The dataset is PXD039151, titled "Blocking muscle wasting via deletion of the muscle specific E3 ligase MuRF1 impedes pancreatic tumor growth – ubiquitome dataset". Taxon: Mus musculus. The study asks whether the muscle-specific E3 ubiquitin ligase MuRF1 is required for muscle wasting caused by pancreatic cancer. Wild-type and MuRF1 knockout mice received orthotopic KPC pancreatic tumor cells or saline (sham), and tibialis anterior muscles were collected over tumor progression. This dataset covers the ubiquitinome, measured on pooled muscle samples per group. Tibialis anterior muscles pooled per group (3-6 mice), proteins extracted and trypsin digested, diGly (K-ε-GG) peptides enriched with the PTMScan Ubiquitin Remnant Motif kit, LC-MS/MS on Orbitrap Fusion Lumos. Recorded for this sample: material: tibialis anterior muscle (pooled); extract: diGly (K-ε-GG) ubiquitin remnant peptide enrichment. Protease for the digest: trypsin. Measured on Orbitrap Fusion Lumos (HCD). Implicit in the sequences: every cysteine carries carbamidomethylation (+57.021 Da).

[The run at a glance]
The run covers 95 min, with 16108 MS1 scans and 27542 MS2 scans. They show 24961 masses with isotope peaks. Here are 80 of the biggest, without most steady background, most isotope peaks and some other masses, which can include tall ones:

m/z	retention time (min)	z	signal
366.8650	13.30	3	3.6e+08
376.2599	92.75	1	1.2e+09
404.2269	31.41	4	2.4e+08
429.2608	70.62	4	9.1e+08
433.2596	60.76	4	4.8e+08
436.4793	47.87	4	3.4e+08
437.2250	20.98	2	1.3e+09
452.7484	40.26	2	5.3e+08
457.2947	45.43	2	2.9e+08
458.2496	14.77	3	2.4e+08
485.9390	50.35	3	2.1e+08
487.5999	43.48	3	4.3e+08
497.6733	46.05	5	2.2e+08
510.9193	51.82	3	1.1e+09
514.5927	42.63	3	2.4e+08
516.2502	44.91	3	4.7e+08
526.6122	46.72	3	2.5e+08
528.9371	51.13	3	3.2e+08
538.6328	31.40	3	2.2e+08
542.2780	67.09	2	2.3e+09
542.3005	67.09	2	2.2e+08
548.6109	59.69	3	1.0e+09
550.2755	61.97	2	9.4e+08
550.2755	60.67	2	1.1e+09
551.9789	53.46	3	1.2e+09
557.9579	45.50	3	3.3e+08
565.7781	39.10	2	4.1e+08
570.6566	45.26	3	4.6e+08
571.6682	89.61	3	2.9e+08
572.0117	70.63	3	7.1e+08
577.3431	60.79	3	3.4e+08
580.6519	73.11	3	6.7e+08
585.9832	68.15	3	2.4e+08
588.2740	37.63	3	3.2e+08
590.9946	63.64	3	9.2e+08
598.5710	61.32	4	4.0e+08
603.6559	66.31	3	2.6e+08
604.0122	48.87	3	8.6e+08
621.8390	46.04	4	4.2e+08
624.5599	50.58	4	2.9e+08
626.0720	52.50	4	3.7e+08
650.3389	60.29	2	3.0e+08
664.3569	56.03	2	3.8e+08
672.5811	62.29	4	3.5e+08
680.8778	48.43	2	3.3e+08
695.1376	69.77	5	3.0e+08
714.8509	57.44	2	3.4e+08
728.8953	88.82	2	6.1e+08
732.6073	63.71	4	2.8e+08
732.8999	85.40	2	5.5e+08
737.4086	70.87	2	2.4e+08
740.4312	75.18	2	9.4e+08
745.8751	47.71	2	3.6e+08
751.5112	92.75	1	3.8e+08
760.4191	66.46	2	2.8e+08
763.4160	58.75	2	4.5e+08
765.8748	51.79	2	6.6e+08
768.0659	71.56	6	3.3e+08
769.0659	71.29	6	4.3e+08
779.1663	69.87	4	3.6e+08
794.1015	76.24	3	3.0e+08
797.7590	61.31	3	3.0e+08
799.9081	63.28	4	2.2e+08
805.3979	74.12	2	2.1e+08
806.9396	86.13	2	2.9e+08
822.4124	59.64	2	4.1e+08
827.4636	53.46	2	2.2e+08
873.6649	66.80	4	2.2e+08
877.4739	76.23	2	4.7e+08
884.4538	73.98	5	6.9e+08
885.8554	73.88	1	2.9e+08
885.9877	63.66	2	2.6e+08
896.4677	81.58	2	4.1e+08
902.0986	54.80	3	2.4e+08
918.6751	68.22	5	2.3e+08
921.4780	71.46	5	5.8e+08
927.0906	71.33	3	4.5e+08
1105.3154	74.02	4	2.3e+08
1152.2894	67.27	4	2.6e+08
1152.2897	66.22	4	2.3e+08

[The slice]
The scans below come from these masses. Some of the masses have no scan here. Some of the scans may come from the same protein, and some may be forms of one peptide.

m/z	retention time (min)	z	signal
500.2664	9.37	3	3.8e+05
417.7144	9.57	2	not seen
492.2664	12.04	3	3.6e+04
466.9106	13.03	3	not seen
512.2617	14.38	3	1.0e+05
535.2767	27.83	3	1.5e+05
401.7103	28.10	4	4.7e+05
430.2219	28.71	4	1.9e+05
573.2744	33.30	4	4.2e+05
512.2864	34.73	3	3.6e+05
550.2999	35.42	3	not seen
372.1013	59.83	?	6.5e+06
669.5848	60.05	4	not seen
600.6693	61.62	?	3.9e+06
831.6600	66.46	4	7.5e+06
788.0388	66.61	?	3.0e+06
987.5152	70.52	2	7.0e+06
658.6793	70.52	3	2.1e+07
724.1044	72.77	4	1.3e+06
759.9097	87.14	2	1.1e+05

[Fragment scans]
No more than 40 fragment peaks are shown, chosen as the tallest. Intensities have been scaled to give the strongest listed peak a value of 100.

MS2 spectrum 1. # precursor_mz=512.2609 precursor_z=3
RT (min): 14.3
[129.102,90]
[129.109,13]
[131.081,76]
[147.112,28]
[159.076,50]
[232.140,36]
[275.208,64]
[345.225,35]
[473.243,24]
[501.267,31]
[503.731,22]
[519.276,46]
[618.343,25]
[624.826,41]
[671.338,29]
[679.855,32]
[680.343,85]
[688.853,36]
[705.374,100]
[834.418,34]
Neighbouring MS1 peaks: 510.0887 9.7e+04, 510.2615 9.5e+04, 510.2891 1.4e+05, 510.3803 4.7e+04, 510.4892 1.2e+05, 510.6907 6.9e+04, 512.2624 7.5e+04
Proposed peptides:
1) SAQK[GG]TAESVEDKK, 0.99
Assigned peaks:
129.102	y1-H2O
131.081	a2
147.112	y1
159.076	b2
275.208	y2
501.267	y4-H2O
519.276	y4
618.343	y5
624.826	y10^2
680.343	y11-NH3^2
688.853	y11^2
705.374	y6
834.418	y7

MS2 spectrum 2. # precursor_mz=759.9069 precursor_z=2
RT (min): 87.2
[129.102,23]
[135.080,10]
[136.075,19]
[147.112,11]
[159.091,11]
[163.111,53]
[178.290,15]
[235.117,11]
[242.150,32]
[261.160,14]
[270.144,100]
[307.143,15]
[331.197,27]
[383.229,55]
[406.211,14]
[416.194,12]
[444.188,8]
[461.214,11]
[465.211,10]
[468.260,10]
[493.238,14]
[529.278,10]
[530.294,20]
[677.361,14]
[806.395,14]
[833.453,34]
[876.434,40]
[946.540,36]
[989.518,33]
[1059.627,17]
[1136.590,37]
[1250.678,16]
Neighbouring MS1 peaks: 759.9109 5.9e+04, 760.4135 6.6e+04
Proposed peptides:
1) [Formyl]-AGLLFIFNFHPSK, 0.80
Assigned peaks:
129.102	y1-H2O
147.112	y1
235.117	int. HP
242.150	a3
261.160	int. LF
270.144	b3
331.197	y3
383.229	b4
468.260	y4
530.294	b5
876.434	y7
989.518	y8
1136.590	y9

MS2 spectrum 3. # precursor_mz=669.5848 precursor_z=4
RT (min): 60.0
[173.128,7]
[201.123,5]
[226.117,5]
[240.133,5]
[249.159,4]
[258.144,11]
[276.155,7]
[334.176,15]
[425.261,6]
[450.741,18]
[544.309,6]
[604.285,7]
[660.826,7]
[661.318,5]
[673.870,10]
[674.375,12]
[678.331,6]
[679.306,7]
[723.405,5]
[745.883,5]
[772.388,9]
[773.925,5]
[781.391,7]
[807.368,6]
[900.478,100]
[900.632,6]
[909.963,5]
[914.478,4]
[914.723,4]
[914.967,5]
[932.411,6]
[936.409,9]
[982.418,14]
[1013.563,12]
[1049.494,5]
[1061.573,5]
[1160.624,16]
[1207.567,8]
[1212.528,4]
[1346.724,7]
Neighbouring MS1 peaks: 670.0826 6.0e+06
Proposed peptides:
1) NKYGSETSDFTVSVFIPEEELRK, 0.90
Assigned peaks:
173.128	int. TV-CO
201.123	int. TV
226.117	b2-NH3
334.176	int. SVF
450.741	y7^2
673.870	y11^2
674.375	y5
679.306	b6
723.405	y12^2
773.925	y13^2
900.478	y7
982.418	b9
1013.563	y8
1160.624	y9
1212.528	b11-H2O
1346.724	y11

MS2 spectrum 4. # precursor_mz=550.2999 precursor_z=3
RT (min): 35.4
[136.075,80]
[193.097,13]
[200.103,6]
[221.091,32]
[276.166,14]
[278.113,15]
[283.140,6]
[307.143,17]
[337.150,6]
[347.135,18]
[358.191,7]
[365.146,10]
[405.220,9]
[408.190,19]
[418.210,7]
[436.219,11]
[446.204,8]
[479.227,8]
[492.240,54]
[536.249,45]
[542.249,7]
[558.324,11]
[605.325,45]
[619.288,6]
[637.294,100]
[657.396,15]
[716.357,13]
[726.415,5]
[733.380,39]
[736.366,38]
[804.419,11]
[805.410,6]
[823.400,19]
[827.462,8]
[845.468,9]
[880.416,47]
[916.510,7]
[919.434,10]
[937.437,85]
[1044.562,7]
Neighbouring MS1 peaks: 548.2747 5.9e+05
Proposed peptides:
1) TK[GG]TIVSTAQISETR, 0.99
Assigned peaks:
276.166	y2
358.191	y6-H2O^2
492.240	y4
558.324	b4
605.325	y5
657.396	b5
716.357	y6-NH3
726.415	b6-H2O
733.380	y6
804.419	y7
827.462	b7-H2O
845.468	b7
916.510	b8
1044.562	b9

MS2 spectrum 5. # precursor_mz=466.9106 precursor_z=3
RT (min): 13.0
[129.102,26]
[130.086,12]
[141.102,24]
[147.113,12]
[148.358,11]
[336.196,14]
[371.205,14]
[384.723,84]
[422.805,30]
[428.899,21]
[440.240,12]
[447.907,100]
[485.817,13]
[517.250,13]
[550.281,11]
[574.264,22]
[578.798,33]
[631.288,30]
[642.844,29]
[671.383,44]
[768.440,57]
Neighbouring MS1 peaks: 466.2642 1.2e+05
Proposed peptides:
1) K[GG]GAMEPPKGNQK, 0.99
Assigned peaks:
129.102	y1-H2O
130.086	y1-NH3
147.113	y1
336.196	y6^2
371.205	b3
384.723	y7^2
440.240	y8-H2O^2
550.281	y10^2
578.798	y11^2
631.288	b5
671.383	y6
768.440	y7

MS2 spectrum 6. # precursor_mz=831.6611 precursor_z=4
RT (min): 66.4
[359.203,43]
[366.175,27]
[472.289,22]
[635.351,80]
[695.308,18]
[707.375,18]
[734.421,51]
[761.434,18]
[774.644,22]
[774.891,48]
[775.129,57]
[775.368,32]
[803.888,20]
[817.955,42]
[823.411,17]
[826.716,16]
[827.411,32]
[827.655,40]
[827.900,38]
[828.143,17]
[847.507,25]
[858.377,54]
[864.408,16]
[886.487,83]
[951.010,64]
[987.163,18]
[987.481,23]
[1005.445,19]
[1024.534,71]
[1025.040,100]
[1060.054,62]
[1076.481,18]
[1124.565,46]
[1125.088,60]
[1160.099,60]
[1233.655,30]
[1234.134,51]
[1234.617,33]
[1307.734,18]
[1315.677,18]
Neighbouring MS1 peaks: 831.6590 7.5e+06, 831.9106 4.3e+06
Proposed peptides:
1) LDHNTNYFAEAFEHNGRPYSLLVYIPSR, 0.99
Assigned peaks:
359.203	y3
366.175	b3
472.289	y4
635.351	y5
695.308	b6
734.421	y6
817.955	y14^2
827.411	parent-NH3^4
827.655	parent-NH3^4 13C
827.900	parent-NH3^4 13C2
847.507	y7
858.377	b7
886.487	y15^2
951.010	y16^2
1005.445	b8
1024.534	y17^2
1025.040	y17^2 13C
1060.054	y18^2
1076.481	b9
1124.565	y19^2
1160.099	y20^2
1233.655	y21^2
1307.734	y11

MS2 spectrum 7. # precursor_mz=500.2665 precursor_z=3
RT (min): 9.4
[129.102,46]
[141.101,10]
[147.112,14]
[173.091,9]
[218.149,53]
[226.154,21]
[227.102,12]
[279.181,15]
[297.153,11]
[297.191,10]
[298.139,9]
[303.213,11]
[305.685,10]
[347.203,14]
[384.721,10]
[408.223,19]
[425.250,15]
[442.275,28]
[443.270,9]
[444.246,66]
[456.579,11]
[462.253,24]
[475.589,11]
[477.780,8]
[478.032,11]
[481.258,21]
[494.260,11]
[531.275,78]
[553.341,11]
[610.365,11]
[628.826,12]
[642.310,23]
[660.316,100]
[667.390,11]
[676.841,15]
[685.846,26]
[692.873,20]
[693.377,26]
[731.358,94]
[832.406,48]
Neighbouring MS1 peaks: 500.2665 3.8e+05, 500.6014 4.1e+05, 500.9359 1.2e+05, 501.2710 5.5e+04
Proposed peptides:
1) KPAQK[GG]TAESPEAK, 0.99
Assigned peaks:
129.102	y1-H2O
147.112	y1
173.091	int. TA
218.149	y2
226.154	b2
227.102	int. PE
279.181	b3-H2O
297.153	int. PAQ
297.191	b3
298.139	int. PEA
384.721	b6^2
408.223	b4-NH3
425.250	b4
444.246	y4
494.260	parent-H2O^3
531.275	y5
642.310	y6-H2O
660.316	y6
667.390	b5
676.841	b12^2
685.846	y12^2
731.358	y7
832.406	y8

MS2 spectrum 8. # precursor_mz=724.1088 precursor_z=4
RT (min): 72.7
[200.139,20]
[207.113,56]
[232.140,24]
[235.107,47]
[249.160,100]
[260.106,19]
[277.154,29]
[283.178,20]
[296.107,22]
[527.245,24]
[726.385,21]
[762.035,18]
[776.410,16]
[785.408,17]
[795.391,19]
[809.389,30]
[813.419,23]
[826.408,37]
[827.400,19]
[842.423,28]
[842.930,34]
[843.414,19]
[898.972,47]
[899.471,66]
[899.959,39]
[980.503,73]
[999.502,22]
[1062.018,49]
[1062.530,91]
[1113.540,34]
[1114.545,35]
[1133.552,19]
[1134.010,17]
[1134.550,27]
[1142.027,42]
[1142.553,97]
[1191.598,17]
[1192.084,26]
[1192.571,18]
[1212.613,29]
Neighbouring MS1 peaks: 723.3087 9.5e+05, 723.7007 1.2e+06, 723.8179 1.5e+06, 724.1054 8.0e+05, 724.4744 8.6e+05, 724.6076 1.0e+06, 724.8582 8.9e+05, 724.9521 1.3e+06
Proposed peptides:
1) LYSFVCYYLDDLKVNWSHNGTGIK at M+1, 0.99
Assigned peaks:
249.160	a2
277.154	b2
726.385	y7
776.410	y14-NH3^2
813.419	y8
842.423	y15^2
842.930	y15^2 13C
898.972	y16^2
899.471	y16^2 13C
980.503	y17^2
999.502	y9
1062.018	y18^2
1113.540	y10
1114.545	y10 13C
1133.552	y19-NH3^2
1142.027	y19^2
1191.598	y20^2
1212.613	y11

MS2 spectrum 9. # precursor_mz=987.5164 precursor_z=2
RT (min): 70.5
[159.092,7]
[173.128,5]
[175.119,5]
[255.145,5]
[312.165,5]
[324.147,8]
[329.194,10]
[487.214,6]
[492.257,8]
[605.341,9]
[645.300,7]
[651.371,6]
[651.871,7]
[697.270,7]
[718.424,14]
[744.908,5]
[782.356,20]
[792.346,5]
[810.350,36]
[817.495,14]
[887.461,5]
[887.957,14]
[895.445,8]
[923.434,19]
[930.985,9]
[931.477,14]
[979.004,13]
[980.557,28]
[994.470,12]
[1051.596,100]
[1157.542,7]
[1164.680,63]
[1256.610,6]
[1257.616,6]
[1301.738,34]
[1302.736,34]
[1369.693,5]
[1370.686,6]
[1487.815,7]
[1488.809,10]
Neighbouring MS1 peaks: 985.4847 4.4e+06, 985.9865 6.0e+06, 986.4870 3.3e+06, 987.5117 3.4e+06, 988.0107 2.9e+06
Proposed peptides:
1) LSGGGDWHIAYVLLYGPR, 0.99
Assigned peaks:
159.092	Imm-W
173.128	a2
175.119	y1
255.145	y2-NH3
312.165	y3-NH3
324.147	int. WH
329.194	y3
487.214	b6
492.257	y4
605.341	y5
651.371	y11^2
651.871	y11^2 13C
718.424	y6
782.356	a8
792.346	b8-H2O
810.350	b8
817.495	y7
887.461	y16^2
895.445	a9
923.434	b9
930.985	y17^2
979.004	parent-NH3^2
980.557	y8
994.470	b10
1051.596	y9
1157.542	b11
1164.680	y10
1256.610	b12
1257.616	b12 13C
1301.738	y11
1302.736	y11 13C
1369.693	b13
1370.686	b13 13C
1487.815	y12
1488.809	y12 13C

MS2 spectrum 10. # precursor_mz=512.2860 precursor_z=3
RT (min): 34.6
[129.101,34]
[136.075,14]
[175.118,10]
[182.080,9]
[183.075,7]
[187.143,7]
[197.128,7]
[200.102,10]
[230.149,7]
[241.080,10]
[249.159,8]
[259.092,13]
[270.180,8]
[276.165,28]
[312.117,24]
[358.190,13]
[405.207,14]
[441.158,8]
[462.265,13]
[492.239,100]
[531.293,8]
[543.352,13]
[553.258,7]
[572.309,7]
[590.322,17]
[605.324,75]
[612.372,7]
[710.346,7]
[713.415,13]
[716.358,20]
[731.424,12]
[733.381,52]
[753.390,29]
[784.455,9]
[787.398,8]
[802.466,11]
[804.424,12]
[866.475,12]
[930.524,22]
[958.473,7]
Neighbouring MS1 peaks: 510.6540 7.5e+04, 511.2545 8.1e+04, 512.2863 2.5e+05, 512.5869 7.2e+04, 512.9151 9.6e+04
Compared with scan 4, the neutral mass is about 114.04 Da lighter. Recurring here: that scan's y2, y4, y5, y6 and y7. Shifted by that mass: that scan's b5 to 543.352, b7 to 731.424, b8 to 802.466, b9 to 930.524.
Proposed peptides:
1) TKTIVSTAQISETR, 0.98
Assigned peaks:
175.118	y1
200.102	int. AQ
230.149	b2
276.165	y2
358.190	y6-H2O^2
405.207	y3
492.239	y4
543.352	b5
605.324	y5
612.372	b6-H2O
713.415	b7-H2O
716.358	y6-NH3
731.424	b7
733.381	y6
784.455	b8-H2O
787.398	y7-NH3
802.466	b8
804.424	y7
930.524	b9
Likely also present: GVLYQTVSR, 2+, precursor 511.78. Ions: b3 270.180, y4 462.265, y5 590.322, y6 753.390, y7 866.475

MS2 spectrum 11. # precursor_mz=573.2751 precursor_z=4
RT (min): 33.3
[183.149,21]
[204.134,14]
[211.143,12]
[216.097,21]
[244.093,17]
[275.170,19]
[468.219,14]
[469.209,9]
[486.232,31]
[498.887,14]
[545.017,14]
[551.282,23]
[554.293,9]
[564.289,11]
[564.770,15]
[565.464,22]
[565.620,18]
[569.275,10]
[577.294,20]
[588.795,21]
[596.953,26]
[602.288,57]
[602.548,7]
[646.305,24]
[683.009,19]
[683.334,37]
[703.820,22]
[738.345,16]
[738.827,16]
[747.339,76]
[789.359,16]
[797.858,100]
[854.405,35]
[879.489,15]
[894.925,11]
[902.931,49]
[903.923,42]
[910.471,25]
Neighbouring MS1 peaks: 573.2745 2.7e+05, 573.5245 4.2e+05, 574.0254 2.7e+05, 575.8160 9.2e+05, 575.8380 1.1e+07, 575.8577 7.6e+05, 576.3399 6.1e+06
Proposed peptides:
1) NEK[GG]PLTSDDHCSLKFEAGK, 0.99
Assigned peaks:
183.149	int. PL-CO
204.134	y2
211.143	int. PL
216.097	a2
244.093	b2
275.170	y3
468.219	b3-H2O
469.209	b3-NH3
486.232	b3
551.282	y5
588.795	y10^2
602.288	y16^3
646.305	y11^2
683.009	y17^3
703.820	y12^2
738.827	y13-NH3^2
747.339	y13^2
789.359	y14-NH3^2
797.858	y14^2
854.405	y15^2
879.489	y8
902.931	y16^2

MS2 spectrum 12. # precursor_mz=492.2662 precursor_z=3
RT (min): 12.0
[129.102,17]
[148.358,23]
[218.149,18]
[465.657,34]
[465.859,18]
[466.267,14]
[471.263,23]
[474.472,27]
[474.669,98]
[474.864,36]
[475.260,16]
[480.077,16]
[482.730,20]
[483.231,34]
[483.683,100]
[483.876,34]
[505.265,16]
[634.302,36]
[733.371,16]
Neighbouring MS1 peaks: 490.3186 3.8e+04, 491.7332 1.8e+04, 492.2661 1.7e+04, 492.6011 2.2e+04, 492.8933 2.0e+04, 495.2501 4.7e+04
Proposed peptides:
1) KAAQK[GG]TVESAEAK, 0.55
2) K[GG]AAQKTVESAEAK, 0.35
These differ only in where the modification sits.
Assigned peaks (top candidate):
129.102	y1-H2O
218.149	y2
505.265	y5
634.302	y6
733.371	y7

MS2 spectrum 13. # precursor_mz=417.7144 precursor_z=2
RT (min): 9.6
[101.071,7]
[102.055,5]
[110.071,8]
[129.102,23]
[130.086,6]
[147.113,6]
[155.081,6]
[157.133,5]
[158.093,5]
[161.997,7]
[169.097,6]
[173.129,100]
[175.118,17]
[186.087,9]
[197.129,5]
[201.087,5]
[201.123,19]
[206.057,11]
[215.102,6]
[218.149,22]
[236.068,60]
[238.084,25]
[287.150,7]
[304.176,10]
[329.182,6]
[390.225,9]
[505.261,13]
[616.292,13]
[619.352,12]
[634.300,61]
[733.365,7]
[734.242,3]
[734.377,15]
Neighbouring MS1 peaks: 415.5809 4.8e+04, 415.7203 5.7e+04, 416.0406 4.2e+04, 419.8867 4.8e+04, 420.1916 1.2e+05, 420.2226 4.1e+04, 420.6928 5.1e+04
Proposed peptides:
1) TVESAEAK, 0.99
Assigned peaks:
102.055	Imm-E
129.102	y1-H2O
130.086	y1-NH3
147.113	y1
173.129	a2
201.087	int. AE
201.123	b2
218.149	y2
329.182	y3-H2O
505.261	y5
616.292	y6-H2O
634.300	y6
733.365	y7

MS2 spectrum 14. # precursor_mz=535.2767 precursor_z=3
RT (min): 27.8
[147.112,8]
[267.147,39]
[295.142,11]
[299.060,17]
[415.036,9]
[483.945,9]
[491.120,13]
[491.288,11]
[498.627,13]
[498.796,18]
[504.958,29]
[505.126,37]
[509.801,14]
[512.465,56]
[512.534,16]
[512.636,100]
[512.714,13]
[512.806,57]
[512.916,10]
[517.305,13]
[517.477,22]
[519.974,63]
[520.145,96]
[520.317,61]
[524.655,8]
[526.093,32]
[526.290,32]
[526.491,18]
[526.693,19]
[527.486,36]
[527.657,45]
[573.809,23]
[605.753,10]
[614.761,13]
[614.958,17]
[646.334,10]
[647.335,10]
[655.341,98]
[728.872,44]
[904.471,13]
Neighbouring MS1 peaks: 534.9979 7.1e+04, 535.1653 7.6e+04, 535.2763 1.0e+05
Proposed peptides:
1) FFYK[GG]EKESVNAK, 0.95
Assigned peaks:
147.112	y1
267.147	a2
295.142	b2
573.809	y9^2
646.334	y10-H2O^2
647.335	y6
655.341	y10^2
728.872	y11^2
904.471	y8

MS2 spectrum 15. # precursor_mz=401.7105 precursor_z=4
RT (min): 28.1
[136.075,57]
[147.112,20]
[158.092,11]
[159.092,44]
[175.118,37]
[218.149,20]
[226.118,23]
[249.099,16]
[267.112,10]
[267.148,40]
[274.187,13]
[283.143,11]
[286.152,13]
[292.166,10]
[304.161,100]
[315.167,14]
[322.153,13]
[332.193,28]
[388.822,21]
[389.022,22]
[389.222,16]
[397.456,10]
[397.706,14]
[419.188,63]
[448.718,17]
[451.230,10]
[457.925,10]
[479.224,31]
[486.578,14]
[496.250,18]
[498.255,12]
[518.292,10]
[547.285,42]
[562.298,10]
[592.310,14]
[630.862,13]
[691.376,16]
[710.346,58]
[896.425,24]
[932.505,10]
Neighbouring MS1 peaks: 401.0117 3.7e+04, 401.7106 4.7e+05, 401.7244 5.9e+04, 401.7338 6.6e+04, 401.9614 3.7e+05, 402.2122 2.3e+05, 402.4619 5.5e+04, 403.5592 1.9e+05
Proposed peptides:
1) KETHIVWYKDER, 0.99
Assigned peaks:
136.075	Imm-Y
158.092	y1-NH3
159.092	Imm-W
175.118	y1
286.152	y2-H2O
292.166	int. YK
304.161	y2
397.456	parent-NH3^4
397.706	parent-NH3^4 13C
419.188	y3
448.718	y6^2
479.224	b4-NH3
496.250	b4
498.255	y7^2
547.285	y4
562.298	int. IVWY
592.310	b5-NH3
691.376	b6-NH3
710.346	y5
896.425	y6

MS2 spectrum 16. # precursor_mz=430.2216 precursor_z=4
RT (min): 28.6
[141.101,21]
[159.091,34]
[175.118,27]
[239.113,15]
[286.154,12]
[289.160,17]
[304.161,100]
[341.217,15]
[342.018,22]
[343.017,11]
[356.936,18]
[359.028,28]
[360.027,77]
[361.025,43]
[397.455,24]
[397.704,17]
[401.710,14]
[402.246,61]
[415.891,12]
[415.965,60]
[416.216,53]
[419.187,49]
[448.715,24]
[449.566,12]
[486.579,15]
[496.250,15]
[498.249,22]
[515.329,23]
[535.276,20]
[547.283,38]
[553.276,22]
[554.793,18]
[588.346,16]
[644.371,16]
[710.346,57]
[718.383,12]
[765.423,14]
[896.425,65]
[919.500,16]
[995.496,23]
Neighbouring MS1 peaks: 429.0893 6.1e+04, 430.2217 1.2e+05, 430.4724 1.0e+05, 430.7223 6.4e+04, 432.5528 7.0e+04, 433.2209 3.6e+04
Against scan 15, the neutral mass is about 114.04 Da heavier. Recurring here: that scan's y1, y2, y3, y4, y5, y6, y6^2 and y7^2.
Proposed peptides:
1) K[GG]ETHIVWYKDER, 0.99
Assigned peaks:
159.091	Imm-W
175.118	y1
239.113	int. TH
286.154	y2-H2O
304.161	y2
419.187	y3
448.715	y6^2
449.566	y10^3
496.250	b7-NH3^2
498.249	y7^2
547.283	y4
554.793	y8^2
710.346	y5
896.425	y6
995.496	y7

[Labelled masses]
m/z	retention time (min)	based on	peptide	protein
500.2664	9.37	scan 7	KPAQK[GG]TAESPEAK	a variant or close relative of Ttn
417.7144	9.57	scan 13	TVESAEAK	a variant or close relative of Ttn
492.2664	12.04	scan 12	KAAQK[GG]TVESAEAK (site uncertain)	a variant or close relative of Ttn
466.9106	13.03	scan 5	K[GG]GAMEPPKGNQK	Myom1
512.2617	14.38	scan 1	SAQK[GG]TAESVEDKK	a variant or close relative of Ttn
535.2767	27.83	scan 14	FFYK[GG]EKESVNAK	Usp14
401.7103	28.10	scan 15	KETHIVWYKDER	Myom1
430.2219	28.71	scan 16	K[GG]ETHIVWYKDER	Myom1
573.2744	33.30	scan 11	NEK[GG]PLTSDDHCSLKFEAGK	Myom1
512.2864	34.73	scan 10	TKTIVSTAQISETR	Ttn
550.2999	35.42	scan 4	TK[GG]TIVSTAQISETR	Ttn
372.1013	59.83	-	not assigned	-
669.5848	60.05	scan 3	NKYGSETSDFTVSVFIPEEELRK	Myom1
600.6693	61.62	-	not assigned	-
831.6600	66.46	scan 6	LDHNTNYFAEAFEHNGRPYSLLVYIPSR	Gbe1
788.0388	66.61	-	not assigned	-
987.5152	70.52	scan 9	LSGGGDWHIAYVLLYGPR	Usp14
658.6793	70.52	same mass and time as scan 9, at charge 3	LSGGGDWHIAYVLLYGPR	Usp14
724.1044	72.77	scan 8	LYSFVCYYLDDLKVNWSHNGTGIK at M+1	Myom1
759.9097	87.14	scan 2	[Formyl]-AGLLFIFNFHPSK (uncertain)	Gbe1, if the peptide is right

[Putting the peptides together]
- Scans 1, 4, 7, 10, 12 and 13: 5 peptides of Titin (Ttn, A2ASS6) or of its close relatives.
- Scans 3, 5, 8, 11, 15 and 16: 5 peptides of Myomesin-1 (Myom1, Q62234). These scans cover residues 1367-1378, 1459-1482, 1591-1609 and 1632-1665 of its 1667 residues.
- Scans 9 and 14: 2 peptides of Ubiquitin carboxyl-terminal hydrolase 14 (Usp14, Q9JMA1). These scans cover residues 331-342 and 465-482 of its 493 residues.